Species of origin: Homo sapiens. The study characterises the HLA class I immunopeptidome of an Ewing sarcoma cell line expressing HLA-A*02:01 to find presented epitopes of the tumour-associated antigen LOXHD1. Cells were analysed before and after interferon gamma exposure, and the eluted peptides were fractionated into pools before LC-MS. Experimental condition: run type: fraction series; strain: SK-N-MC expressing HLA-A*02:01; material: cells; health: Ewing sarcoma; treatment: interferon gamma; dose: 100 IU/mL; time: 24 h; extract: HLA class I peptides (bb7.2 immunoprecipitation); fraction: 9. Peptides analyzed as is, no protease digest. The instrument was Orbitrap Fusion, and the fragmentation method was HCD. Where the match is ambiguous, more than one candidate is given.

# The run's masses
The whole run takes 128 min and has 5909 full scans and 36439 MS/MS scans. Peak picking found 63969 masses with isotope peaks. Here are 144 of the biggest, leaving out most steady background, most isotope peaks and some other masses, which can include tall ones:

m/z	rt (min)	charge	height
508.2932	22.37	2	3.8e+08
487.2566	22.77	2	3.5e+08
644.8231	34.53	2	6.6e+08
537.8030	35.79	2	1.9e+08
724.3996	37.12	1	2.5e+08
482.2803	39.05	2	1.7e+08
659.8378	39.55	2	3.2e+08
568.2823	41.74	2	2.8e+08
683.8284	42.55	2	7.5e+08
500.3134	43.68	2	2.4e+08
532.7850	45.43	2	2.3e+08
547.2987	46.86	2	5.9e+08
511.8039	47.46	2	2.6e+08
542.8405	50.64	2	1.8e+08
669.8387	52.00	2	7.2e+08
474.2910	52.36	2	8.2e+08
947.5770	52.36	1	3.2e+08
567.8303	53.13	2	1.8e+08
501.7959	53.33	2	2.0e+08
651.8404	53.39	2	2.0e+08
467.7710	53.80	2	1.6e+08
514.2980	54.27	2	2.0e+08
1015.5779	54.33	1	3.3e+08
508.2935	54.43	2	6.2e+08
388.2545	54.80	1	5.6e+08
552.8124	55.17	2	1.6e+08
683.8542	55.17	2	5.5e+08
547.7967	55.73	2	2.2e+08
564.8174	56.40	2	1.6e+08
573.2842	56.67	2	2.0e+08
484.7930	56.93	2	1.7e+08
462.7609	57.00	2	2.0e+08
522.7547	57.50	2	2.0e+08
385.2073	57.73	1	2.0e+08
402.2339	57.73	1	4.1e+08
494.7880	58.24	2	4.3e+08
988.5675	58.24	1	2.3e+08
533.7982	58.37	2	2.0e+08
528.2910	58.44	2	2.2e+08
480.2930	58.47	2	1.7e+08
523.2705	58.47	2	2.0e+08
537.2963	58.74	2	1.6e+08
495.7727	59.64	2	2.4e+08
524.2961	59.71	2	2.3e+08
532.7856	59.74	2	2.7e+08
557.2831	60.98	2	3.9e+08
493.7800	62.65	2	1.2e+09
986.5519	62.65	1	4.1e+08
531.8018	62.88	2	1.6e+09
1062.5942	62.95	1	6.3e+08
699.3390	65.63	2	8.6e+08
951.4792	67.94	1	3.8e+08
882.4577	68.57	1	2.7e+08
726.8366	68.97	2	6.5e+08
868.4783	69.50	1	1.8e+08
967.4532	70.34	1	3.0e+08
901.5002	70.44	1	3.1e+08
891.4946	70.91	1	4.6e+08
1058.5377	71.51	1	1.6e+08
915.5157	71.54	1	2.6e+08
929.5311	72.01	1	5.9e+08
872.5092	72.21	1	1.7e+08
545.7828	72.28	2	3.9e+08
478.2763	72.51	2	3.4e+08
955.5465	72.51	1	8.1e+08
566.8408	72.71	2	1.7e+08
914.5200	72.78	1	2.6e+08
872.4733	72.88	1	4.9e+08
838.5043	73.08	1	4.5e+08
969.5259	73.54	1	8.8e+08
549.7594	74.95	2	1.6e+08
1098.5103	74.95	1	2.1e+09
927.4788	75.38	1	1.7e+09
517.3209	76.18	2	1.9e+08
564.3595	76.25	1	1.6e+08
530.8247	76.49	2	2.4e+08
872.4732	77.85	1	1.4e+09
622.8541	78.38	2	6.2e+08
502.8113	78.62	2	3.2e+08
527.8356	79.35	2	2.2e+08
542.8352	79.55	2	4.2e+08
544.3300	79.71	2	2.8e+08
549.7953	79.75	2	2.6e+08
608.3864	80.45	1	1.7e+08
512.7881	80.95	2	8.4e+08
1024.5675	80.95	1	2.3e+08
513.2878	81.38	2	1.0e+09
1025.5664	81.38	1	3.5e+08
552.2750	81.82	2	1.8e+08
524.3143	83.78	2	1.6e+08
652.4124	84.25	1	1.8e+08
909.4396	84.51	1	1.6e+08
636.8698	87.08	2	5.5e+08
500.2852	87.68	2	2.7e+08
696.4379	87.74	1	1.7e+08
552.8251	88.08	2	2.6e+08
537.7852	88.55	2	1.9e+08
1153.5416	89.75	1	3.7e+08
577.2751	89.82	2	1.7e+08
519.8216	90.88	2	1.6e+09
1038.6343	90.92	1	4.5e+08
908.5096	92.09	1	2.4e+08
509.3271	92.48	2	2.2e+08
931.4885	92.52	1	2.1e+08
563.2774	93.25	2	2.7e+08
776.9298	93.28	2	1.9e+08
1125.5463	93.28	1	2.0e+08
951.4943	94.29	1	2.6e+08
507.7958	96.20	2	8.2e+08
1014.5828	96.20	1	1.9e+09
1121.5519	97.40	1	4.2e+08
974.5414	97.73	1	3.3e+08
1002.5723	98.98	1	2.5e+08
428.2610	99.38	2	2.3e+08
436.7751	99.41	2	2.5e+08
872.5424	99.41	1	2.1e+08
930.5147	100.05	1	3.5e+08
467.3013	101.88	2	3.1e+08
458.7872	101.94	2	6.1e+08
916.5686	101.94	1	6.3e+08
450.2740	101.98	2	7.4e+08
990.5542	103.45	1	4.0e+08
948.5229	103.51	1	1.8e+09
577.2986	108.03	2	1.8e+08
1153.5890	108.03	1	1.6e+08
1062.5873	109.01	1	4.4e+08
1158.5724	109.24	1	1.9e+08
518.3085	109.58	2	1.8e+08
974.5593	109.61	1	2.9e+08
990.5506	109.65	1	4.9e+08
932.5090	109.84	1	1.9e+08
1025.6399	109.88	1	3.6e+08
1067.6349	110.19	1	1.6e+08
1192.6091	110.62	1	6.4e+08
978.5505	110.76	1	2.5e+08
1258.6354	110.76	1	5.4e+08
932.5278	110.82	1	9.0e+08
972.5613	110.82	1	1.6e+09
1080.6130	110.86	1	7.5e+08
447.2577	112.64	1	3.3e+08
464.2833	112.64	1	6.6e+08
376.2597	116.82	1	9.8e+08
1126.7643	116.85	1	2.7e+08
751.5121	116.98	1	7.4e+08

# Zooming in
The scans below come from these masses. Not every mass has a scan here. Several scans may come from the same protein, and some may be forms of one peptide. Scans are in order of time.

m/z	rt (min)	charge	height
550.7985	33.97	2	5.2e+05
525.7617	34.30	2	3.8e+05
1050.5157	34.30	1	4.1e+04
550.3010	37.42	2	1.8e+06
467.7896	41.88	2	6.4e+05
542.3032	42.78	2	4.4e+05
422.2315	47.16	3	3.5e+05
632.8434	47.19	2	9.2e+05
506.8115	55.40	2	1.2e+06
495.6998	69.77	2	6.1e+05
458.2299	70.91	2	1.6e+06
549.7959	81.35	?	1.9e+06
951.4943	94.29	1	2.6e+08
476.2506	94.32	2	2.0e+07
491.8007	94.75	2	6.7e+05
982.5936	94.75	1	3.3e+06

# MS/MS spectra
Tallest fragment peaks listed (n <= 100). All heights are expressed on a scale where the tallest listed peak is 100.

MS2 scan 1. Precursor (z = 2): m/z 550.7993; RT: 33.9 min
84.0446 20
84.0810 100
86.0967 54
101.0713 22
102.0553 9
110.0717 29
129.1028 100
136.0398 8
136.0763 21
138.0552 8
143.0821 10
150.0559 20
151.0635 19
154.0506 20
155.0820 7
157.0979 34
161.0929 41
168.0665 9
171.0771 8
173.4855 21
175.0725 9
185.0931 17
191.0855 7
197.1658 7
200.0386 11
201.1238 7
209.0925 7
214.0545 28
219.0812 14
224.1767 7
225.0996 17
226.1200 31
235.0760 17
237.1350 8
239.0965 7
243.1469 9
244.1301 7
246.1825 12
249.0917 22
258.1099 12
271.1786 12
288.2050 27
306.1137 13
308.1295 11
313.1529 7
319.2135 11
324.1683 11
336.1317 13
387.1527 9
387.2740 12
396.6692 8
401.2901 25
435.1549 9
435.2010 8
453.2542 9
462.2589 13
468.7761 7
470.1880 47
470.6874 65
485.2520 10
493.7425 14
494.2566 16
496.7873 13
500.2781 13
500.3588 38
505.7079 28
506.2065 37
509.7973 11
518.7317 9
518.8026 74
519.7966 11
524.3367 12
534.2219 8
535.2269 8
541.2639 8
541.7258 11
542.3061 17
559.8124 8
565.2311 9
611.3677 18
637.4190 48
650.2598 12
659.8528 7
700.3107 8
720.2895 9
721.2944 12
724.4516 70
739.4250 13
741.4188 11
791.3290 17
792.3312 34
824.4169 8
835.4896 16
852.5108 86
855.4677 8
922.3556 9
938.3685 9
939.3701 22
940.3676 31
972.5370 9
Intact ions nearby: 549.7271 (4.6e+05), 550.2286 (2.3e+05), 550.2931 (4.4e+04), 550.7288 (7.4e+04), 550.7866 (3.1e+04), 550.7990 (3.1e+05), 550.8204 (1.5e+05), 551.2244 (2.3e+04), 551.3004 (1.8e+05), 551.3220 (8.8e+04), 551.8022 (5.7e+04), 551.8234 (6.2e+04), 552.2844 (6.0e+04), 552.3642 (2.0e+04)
ID: TM[Oxidation]QSHVIRL
Est. probability: 0.99
Peak annotations:
852.5108: y7
518.8026: parent-CH4SO++
724.4516: y6
86.0967: immonium L/I
637.4190: y5
500.3588: y4
110.0717: immonium H
288.2050: y2
401.2901: y3
249.0917: b2
101.0713: immonium Q
84.0446: immonium Q-NH3
185.0931: b2-CH4SO
835.4896: y7-NH3
500.2781: y8++
271.1786: y2-NH3
319.2135: y5++
324.1683: internal SHV
485.2520: b8++
700.3107: b6
313.1529: b3-CH4SO

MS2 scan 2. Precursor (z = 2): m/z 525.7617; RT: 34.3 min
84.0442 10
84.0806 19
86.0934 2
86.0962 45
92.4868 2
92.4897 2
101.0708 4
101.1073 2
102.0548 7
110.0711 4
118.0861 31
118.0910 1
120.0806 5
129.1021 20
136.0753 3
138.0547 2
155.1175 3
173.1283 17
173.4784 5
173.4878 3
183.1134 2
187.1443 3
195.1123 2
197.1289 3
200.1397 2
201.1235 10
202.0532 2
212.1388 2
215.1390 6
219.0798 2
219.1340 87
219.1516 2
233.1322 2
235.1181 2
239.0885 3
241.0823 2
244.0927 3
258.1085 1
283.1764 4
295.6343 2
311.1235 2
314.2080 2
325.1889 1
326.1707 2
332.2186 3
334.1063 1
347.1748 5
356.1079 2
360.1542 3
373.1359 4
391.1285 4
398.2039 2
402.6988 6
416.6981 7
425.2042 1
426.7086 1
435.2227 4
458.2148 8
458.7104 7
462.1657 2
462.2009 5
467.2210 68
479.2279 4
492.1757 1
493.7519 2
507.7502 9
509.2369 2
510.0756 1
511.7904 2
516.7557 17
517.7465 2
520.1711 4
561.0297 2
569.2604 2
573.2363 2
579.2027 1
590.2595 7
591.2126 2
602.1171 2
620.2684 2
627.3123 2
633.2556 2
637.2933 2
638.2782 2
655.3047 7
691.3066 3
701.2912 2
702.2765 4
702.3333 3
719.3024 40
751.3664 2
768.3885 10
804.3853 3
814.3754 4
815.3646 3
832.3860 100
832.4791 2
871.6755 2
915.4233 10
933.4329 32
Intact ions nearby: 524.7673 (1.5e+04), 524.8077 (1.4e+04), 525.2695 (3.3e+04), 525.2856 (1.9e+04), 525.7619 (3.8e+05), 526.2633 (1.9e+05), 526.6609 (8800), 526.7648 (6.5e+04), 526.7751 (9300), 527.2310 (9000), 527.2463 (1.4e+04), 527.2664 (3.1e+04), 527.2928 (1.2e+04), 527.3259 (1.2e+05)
ID: KAM[Oxidation]DQEITV
Est. probability: 0.99
Peak annotations:
832.3860: b7
219.1340: y2
467.2210: b8++
86.0962: immonium L/I
719.3024: b6
933.4329: b8
118.0861: y1
84.0806: immonium K-NH3
516.7557: parent-H2O++
201.1235: y2-H2O
915.4233: b8-H2O
84.0442: immonium E-H2O
768.3885: b7-CH4SO
458.2148: b8-H2O++
655.3047: b6-CH4SO
102.0548: immonium E
458.7104: b8-NH3++
416.6981: b7++
590.2595: b5
215.1390: internal IT
462.2009: b4
347.1748: b3
101.0708: immonium Q
520.1711: internal M[Oxidation]DQE
283.1764: b3-CH4SO
373.1359: internal DQE
391.1285: internal M[Oxidation]DQ
702.2765: b6-NH3
814.3754: b7-H2O
815.3646: b7-NH3
244.0927: internal DQ
187.1443: internal IT-CO
360.1542: b6++
197.1289: internal IT-H2O
332.2186: y3
691.3066: a6
573.2363: b5-NH3
398.2039: b4-CH4SO
462.1657: internal AM[Oxidation]DQ
183.1134: b2-NH3
701.2912: b6-H2O
200.1397: b2
219.0798: internal AM[Oxidation]
295.6343: b5++
101.1073: a1
314.2080: y3-H2O
258.1085: internal QE
334.1063: internal AM[Oxidation]D

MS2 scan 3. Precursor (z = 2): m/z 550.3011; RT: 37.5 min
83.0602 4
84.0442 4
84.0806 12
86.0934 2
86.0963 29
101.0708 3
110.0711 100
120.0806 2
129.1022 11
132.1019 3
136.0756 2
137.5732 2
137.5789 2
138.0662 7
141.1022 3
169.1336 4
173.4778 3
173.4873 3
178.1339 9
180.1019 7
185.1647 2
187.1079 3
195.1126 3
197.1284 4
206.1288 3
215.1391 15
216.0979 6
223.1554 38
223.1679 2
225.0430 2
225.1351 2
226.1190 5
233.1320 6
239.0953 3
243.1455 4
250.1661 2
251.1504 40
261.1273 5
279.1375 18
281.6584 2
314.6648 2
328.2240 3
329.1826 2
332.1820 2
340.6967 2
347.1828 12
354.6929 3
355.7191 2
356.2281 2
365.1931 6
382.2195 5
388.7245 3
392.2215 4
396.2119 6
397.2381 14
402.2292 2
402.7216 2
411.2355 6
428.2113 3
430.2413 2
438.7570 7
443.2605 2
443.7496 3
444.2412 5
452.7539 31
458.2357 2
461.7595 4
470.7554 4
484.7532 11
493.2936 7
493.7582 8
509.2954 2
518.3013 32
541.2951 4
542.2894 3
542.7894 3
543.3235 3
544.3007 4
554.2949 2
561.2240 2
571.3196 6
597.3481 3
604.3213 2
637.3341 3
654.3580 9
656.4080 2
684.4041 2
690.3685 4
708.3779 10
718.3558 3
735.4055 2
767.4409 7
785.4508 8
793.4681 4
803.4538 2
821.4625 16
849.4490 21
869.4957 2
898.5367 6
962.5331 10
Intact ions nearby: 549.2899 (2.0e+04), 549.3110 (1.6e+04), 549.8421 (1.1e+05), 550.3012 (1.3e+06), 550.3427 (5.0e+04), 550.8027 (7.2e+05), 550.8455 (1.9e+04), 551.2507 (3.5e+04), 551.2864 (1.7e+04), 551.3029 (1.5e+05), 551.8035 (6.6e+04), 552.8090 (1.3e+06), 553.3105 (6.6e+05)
ID: HLNKSQIM[Oxidation]L
Est. probability: 0.99
Peak annotations:
110.0711: immonium H
251.1504: b2
223.1554: a2
518.3013: parent-CH4SO++
86.0963: immonium L/I
849.4490: y7
279.1375: y2
821.4625: b7
215.1391: y2-CH4SO
347.1828: b3-H2O
84.0806: immonium K-NH3
484.7532: b8++
962.5331: y8
708.3779: b6
785.4508: y7-CH4SO
216.0979: internal SQ
411.2355: b7++
365.1931: b3
898.5367: y8-CH4SO
261.1273: y2-H2O
84.0442: immonium Q-NH3
541.2951: parent-H2O++
690.3685: b6-H2O
793.4681: a7
243.1455: internal NK
392.2215: y3
101.0708: immonium Q
132.1019: y1
354.6929: b6++
328.2240: y3-CH4SO
402.7216: b7-NH3++
329.1826: internal SQI
356.2281: internal LNK
281.6584: b5-H2O++
458.2357: internal NKSQ
402.2292: b7-H2O++
443.2605: internal LNKS
803.4538: b7-H2O
735.4055: y6

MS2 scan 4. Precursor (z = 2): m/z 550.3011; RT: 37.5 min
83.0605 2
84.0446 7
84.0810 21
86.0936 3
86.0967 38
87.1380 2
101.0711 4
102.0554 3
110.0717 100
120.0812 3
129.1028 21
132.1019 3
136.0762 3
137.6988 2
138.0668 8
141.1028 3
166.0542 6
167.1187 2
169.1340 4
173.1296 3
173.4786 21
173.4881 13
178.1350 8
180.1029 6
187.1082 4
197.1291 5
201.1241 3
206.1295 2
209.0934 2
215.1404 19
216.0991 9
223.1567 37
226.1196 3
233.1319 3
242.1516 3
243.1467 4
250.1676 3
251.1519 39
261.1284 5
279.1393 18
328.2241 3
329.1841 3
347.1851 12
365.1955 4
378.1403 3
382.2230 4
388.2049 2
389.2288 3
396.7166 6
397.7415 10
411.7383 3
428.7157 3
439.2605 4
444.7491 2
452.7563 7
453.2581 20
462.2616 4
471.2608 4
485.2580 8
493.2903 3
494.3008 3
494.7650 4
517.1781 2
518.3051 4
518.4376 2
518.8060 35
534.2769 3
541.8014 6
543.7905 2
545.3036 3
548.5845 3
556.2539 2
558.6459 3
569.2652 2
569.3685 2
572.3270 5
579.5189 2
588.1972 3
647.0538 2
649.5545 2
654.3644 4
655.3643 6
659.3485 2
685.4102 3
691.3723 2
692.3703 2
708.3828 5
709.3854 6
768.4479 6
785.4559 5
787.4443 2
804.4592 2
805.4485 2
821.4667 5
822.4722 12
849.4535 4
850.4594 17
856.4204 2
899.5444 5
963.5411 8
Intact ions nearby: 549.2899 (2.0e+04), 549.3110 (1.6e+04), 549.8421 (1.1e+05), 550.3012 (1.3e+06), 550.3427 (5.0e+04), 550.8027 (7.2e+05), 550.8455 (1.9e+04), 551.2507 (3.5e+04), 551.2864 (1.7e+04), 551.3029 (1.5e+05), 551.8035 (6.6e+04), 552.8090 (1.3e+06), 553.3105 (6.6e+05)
Same precursor as scan 3 and at about the same time. Shared peaks include that scan's b2, b3, b6, b7, y1, y2 and y7.
ID: HLNKSQIM[Oxidation]L
Est. probability: 0.99
Peak annotations:
110.0717: immonium H
251.1519: b2
86.0967: immonium L/I
223.1567: a2
84.0810: immonium K-NH3
215.1404: y2-CH4SO
279.1393: y2
347.1851: b3-H2O
84.0446: immonium Q-NH3
821.4667: b7
708.3828: b6
261.1284: y2-H2O
785.4559: y7-CH4SO
101.0711: immonium Q
518.3051: parent-CH4SO++
849.4535: y7
365.1955: b3
132.1019: y1
493.2903: b4
328.2241: y3-CH4SO
329.1841: internal SQI

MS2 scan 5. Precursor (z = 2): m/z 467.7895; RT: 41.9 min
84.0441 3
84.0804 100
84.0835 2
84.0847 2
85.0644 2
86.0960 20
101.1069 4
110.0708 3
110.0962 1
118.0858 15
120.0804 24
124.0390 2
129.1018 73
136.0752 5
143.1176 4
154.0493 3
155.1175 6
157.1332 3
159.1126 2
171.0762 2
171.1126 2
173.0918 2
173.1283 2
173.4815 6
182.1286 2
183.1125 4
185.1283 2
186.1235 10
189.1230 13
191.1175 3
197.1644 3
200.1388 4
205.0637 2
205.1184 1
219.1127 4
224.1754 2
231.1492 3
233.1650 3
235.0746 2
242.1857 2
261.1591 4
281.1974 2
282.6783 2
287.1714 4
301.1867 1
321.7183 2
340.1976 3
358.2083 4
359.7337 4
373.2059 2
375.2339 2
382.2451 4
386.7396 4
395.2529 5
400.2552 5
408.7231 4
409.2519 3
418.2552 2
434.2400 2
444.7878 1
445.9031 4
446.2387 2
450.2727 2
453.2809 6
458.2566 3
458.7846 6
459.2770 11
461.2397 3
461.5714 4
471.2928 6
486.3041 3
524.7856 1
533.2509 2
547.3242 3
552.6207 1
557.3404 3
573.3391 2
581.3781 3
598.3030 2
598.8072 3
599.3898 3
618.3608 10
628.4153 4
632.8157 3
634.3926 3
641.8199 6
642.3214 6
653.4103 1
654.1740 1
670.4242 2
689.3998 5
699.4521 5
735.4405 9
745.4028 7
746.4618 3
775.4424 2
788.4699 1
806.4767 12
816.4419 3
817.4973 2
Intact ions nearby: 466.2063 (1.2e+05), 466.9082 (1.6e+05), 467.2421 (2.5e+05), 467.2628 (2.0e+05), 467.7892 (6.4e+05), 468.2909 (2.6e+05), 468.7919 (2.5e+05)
ID: KATGKLFAV
Est. probability: 0.99
Peak annotations:
84.0804: immonium K-NH3
120.0804: immonium F
86.0960: immonium L/I
118.0858: y1
189.1230: y2
806.4767: y8
459.2770: parent-NH3++
735.4405: y7
458.7846: parent-H2O++
400.2552: internal TGKL
358.2083: b4
287.1714: internal TGK
183.1125: b2-NH3
101.1069: a1
200.1388: b2
486.3041: b5
409.2519: b8++
340.1976: b4-H2O
581.3781: b6-H2O
634.3926: y6
746.4618: b7
599.3898: b6
817.4973: b8
182.1286: b2-H2O
171.1126: y2-H2O
788.4699: y8-H2O
301.1867: b3

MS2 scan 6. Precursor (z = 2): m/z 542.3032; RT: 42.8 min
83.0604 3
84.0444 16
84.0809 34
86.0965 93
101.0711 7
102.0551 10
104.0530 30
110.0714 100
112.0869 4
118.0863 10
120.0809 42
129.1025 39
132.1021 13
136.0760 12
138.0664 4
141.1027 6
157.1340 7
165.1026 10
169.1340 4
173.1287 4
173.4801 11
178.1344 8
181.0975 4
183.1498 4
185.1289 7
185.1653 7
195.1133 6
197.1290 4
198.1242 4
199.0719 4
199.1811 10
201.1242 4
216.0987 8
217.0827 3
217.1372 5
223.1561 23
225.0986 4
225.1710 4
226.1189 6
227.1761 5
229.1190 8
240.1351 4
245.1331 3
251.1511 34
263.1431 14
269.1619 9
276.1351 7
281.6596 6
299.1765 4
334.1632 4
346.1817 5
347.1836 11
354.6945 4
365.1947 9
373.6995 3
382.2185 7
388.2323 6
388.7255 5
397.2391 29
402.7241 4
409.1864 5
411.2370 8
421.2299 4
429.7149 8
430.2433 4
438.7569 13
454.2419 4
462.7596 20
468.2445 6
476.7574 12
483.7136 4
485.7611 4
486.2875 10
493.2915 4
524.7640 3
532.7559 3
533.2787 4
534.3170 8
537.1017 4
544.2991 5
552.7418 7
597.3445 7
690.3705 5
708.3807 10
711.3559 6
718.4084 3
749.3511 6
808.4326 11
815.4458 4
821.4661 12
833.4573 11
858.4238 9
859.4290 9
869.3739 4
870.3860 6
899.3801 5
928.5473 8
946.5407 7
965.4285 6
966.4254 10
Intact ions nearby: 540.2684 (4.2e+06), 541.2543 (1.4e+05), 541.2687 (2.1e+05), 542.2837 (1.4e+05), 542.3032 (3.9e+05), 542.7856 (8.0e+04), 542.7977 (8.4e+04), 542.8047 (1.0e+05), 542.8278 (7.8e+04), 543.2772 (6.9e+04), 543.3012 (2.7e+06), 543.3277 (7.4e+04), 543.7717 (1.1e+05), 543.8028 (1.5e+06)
Relative to scan 3, this peptide measures about 16.00 Da lighter. The peaks in common include that scan's b2, b3, b6, b6++, b7, b7++ and y1. Shifted by that mass, divided by the ion's charge: that scan's b8++ to 476.7574, y2 to 263.1431, y7 to 833.4573, y8 to 946.5407.
ID: HLNKSQIML
Est. probability: 0.99
Peak annotations:
110.0714: immonium H
86.0965: immonium L/I
251.1511: b2
84.0809: immonium K-NH3
104.0530: immonium M
223.1561: a2
84.0444: immonium Q-NH3
263.1431: y2
132.1021: y1
821.4661: b7
476.7574: b8++
833.4573: y7
347.1836: b3-H2O
708.3807: b6
365.1947: b3
411.2370: b7++
216.0987: internal SQ
101.0711: immonium Q
946.5407: y8
281.6596: b5-H2O++
468.2445: b8-NH3++
346.1817: b6-NH3++
690.3705: b6-H2O
354.6945: b6++
402.7241: b7-NH3++
815.4458: y7-H2O
493.2915: b4
245.1331: y2-H2O

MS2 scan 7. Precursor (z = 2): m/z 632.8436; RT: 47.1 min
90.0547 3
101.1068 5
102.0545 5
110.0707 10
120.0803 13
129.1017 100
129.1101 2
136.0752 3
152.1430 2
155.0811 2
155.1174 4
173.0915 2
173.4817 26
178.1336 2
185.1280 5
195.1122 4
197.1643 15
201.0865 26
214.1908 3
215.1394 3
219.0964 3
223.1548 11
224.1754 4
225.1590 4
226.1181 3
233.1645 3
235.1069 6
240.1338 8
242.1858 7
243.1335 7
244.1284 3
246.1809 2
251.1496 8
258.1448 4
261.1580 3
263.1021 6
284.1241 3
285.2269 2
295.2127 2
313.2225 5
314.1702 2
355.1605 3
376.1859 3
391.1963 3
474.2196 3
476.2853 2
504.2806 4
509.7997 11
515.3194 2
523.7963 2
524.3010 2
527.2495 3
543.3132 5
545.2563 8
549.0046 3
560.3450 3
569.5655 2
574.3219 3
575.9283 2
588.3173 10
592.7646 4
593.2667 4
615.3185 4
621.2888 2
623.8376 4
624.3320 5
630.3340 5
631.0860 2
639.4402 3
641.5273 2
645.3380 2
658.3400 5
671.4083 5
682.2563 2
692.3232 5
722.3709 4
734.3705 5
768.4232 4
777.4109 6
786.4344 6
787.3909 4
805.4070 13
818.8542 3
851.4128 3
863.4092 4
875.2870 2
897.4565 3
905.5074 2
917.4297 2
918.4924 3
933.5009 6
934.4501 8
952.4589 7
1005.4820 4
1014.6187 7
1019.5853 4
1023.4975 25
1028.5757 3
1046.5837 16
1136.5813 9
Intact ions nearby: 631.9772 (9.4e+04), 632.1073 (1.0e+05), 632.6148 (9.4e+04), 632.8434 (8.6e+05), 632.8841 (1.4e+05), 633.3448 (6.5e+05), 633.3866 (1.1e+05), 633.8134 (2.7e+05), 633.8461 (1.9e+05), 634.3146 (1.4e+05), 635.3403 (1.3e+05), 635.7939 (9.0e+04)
ID: KIATEKDFLEA
Est. probability: 0.99
Peak annotations:
201.0865: y2-H2O
1023.4975: y9
1046.5837: b9
120.0803: immonium F
588.3173: b10++
1136.5813: y10
934.4501: y8-H2O
952.4589: y8
242.1858: b2
933.5009: b8
786.4344: b7
624.3320: parent-NH3++
101.1068: a1
543.3132: b5
313.2225: b3
102.0545: immonium E
671.4083: b6
768.4232: b7-H2O
722.3709: y6
1005.4820: y9-H2O
225.1590: b2-NH3
623.8376: parent-H2O++
504.2806: internal KDFL
224.1754: b2-H2O
219.0964: y2
90.0547: y1
376.1859: internal DFL
391.1963: internal KDF
474.2196: internal TEKD
214.1908: a2
851.4128: y7
1028.5757: b9-H2O
524.3010: b9++ iso1
285.2269: a3
905.5074: a8
295.2127: b3-H2O
523.7963: b9++
515.3194: a5
314.1702: y3-H2O

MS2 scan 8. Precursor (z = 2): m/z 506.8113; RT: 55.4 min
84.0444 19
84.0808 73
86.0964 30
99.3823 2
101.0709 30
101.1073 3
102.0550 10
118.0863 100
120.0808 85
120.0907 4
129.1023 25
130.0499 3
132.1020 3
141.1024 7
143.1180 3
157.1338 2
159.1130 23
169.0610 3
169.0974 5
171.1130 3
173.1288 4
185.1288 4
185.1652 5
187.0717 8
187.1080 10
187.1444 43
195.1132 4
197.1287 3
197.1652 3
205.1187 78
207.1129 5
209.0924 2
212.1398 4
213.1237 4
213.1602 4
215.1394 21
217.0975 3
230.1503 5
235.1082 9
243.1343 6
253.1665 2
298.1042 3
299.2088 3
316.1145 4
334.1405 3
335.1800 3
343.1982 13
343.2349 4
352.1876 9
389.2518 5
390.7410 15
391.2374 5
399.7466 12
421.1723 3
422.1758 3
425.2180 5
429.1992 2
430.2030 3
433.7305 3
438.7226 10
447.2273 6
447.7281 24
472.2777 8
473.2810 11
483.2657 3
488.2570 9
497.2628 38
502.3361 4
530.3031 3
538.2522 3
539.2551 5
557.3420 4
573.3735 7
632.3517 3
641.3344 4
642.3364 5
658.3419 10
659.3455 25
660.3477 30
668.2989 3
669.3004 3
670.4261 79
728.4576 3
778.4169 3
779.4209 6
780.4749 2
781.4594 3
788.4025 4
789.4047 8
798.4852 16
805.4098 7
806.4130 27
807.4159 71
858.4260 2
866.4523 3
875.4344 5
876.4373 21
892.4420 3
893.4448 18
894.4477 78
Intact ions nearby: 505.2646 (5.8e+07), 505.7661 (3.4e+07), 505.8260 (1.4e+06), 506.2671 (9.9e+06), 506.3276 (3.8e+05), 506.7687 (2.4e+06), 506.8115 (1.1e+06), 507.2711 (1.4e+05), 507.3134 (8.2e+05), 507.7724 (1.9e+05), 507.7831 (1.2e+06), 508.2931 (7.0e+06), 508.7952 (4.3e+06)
ID: TLQPALRTL
Est. probability: 0.99
Peak annotations:
670.4261: y6
187.1444: a2
86.0964: immonium L/I
101.0709: immonium Q
215.1394: b2
84.0444: immonium Q-NH3
798.4852: y7
390.7410: b7++
343.1982: b3
399.7466: y7++
573.3735: y5
389.2518: y3
391.2374: y7-NH3++
502.3361: y4
132.1020: y1
781.4594: y7-NH3
197.1287: b2-H2O
780.4749: b7
Apparently also in the isolation window: KTLEGEFSV (2+, m/z 505.26): y1 118.0863, y2 205.1187, b2 230.1503, b3 343.2349, y3 352.1876, b4 472.2777, y5 538.2522, b6 658.3419, b7 805.4098, b8 892.4420

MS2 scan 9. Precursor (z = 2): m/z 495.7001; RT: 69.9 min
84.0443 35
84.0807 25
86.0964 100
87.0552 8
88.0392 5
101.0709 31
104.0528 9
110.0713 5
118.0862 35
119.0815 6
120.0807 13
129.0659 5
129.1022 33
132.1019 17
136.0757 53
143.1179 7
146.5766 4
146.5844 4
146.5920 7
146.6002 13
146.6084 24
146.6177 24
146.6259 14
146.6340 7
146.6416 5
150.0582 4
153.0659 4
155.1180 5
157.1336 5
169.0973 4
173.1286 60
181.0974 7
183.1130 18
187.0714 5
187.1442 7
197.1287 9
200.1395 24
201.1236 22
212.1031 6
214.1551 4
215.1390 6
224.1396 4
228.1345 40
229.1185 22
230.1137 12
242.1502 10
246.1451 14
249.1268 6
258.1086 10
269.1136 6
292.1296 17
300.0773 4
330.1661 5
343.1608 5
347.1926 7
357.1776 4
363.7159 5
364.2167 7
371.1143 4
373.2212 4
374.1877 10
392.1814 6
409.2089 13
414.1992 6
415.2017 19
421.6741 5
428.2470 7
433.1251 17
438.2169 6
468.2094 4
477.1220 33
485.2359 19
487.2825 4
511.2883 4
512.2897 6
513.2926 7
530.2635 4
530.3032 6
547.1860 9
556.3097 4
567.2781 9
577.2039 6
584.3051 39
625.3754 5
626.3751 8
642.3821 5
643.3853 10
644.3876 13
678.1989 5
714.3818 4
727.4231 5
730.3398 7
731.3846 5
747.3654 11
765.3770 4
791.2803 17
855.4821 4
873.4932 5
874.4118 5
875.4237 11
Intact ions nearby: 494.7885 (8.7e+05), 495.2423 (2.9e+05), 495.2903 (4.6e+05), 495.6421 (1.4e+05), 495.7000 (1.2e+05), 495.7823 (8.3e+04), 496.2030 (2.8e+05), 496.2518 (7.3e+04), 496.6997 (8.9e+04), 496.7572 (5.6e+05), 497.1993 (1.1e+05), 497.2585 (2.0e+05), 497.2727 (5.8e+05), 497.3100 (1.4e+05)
ID: no reliable match

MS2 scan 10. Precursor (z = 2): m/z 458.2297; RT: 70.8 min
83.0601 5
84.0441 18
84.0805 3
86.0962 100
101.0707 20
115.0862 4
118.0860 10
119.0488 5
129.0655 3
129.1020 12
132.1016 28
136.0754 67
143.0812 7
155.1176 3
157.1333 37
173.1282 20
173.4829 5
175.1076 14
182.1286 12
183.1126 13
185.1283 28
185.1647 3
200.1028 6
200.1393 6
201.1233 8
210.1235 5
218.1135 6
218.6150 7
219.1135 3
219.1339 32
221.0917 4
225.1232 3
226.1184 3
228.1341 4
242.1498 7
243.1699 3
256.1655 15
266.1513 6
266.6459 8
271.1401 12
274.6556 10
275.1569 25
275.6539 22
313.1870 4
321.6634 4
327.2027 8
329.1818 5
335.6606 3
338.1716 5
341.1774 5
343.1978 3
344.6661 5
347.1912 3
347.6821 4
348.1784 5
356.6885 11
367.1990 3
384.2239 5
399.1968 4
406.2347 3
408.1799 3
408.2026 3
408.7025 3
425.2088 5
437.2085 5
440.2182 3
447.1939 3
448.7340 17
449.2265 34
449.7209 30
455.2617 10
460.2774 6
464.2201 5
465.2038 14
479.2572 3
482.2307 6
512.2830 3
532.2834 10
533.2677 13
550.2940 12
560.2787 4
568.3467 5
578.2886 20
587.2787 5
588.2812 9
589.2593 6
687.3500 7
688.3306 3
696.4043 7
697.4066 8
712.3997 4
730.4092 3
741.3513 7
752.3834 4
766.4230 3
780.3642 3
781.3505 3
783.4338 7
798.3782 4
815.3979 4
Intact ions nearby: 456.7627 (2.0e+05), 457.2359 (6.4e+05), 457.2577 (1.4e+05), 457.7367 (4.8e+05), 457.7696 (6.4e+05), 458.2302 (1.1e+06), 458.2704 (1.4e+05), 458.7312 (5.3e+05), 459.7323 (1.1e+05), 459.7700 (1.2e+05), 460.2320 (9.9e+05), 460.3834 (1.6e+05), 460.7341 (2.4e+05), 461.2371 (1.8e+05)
ID: unidentified
Several fragments fit a peptide of similar m/z: ALAAQLQSI (2+, m/z 457.77): y1 132.1016, b2 185.1283, y2 219.1339, b3 256.1655, b4 327.2027, y3 347.1912, b5 455.2617, y4 460.2774, b6 568.3467, b7 696.4043, y7 730.4092, b8 783.4338

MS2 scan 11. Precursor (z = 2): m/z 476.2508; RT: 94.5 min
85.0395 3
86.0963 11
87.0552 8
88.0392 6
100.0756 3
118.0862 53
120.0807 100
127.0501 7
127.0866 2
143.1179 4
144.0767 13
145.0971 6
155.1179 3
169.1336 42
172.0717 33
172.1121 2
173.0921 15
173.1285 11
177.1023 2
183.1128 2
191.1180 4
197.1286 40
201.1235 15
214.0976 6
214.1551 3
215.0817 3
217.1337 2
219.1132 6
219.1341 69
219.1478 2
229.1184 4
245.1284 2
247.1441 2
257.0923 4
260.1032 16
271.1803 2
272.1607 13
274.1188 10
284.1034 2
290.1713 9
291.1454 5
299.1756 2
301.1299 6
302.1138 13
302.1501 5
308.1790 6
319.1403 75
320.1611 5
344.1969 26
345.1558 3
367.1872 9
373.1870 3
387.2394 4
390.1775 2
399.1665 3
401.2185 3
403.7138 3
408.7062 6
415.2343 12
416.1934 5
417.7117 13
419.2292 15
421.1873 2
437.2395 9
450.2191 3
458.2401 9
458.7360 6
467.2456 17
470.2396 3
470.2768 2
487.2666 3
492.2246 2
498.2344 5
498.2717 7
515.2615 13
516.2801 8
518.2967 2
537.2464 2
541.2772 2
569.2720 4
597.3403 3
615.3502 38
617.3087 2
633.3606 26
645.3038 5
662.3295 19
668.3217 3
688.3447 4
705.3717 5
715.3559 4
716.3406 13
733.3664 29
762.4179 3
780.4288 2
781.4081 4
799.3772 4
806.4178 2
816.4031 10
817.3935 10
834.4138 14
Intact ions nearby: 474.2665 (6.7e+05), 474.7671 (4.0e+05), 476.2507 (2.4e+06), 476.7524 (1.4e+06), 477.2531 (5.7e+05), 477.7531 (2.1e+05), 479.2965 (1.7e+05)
ID: NGFPVFATV
Est. probability: 0.99
Peak annotations:
120.0807: immonium F
319.1403: b3
219.1341: y2
118.0862: y1
169.1336: internal PV-CO
197.1286: internal PV
615.3502: y6-H2O
172.0717: b2
733.3664: b7
633.3606: y6
344.1969: internal FPV
662.3295: b6
467.2456: parent-H2O++
173.0921: internal AT
419.2292: y4-H2O
201.1235: y2-H2O
834.4138: b8
144.0767: a2
716.3406: b7-NH3
272.1607: y3-H2O
515.2615: b5
302.1138: b3-NH3
415.2343: internal PVFA
817.3935: b8-NH3
816.4031: b8-H2O
290.1713: y3
437.2395: y4
87.0552: a1
516.2801: internal PVFAT
219.1132: internal FA
145.0971: internal AT-CO
301.1299: b3-H2O
302.1501: internal GFP
291.1454: a3
705.3717: a7
645.3038: b6-NH3
416.1934: b4
320.1611: internal FAT
498.2344: b5-NH3
191.1180: internal FA-CO
715.3559: b7-H2O
487.2666: a5
762.4179: y7-H2O
401.2185: internal GFPV
399.1665: b4-NH3
100.0756: y1-H2O
245.1284: internal FP
518.2967: y5-H2O
806.4178: a8
219.1478: internal VF-CO
247.1441: internal VF
217.1337: internal FP-CO
780.4288: y7

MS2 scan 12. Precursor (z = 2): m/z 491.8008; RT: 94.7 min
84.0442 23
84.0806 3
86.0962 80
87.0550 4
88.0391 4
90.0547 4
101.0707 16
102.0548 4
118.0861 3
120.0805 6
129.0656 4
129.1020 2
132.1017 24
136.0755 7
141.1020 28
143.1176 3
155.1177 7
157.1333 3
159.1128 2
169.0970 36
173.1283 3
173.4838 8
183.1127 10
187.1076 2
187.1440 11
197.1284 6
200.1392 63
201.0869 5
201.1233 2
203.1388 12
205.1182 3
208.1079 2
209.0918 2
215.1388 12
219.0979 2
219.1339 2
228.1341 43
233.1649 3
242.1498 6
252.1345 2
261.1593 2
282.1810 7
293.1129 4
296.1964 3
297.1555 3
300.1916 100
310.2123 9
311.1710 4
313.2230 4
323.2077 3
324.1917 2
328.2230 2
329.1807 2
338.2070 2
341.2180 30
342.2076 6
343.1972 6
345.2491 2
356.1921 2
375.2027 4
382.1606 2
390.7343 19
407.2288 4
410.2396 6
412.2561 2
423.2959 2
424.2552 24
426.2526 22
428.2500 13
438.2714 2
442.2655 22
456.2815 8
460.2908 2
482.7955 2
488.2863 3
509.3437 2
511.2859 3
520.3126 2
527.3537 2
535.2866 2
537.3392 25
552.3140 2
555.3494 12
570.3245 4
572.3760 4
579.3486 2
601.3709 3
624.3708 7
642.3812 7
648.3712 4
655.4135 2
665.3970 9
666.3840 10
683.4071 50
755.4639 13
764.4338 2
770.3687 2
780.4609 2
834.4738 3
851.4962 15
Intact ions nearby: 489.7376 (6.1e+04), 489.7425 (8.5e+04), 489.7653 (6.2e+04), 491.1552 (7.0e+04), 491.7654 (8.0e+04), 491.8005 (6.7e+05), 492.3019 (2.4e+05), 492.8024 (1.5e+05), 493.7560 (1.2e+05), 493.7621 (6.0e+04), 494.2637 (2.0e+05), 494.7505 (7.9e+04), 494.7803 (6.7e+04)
ID: NLLTLQPAL
Est. probability: 0.99
Peak annotations:
300.1916: y3
86.0962: immonium L/I
200.1392: a2
683.4071: b6
228.1341: b2
169.0970: internal PA
341.2180: b3
141.1020: internal PA-CO
537.3392: b5-H2O
132.1017: y1
424.2552: b4-H2O
84.0442: immonium Q-NH3
442.2655: b4
101.0707: immonium Q
851.4962: b8
755.4639: y7
428.2500: y4
555.3494: b5
215.1388: internal LT
203.1388: y2
187.1440: internal LT-CO
666.3840: b6-NH3
665.3970: b6-H2O
310.2123: internal LLT-H2O
456.2815: internal LTLQ
642.3812: y6
624.3708: y6-H2O
282.1810: y3-H2O
242.1498: internal LQ
410.2396: y4-H2O
197.1284: internal LT-H2O
343.1972: internal TLQ
87.0550: a1
313.2230: a3
323.2077: b3-H2O
297.1555: internal QPA
834.4738: b8-NH3
482.7955: parent-H2O++
324.1917: b3-NH3
328.2230: internal LLT
780.4609: b7
527.3537: a5
655.4135: a6

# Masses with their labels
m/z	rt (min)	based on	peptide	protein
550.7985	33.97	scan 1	TM[Oxidation]QSHVIRL	GTF3C1
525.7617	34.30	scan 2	KAM[Oxidation]DQEITV	COPS3
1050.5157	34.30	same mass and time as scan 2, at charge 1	KAM[Oxidation]DQEITV	COPS3
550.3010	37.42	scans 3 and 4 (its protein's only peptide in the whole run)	HLNKSQIM[Oxidation]L	SAMD9 (rests on one peptide)
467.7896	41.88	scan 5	KATGKLFAV	CAMK1D
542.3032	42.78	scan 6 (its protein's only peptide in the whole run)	HLNKSQIML	SAMD9 (rests on one peptide)
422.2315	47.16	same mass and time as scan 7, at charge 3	KIATEKDFLEA	PSMC2
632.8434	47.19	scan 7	KIATEKDFLEA	PSMC2
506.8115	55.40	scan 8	TLQPALRTL	KIFC3
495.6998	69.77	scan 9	unknown	-
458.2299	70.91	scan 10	unknown	-
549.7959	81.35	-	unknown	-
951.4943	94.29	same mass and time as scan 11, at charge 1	NGFPVFATV	MCM2
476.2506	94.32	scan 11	NGFPVFATV	MCM2
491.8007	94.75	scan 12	NLLTLQPAL	KIFC3
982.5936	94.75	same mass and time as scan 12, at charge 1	NLLTLQPAL	KIFC3

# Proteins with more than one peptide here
- Scans 8 and 12: 2 peptides of Kinesin-like protein KIFC3 (KIFC3, Q9BVG8). These scans cover residues 367-378 of its 833 residues.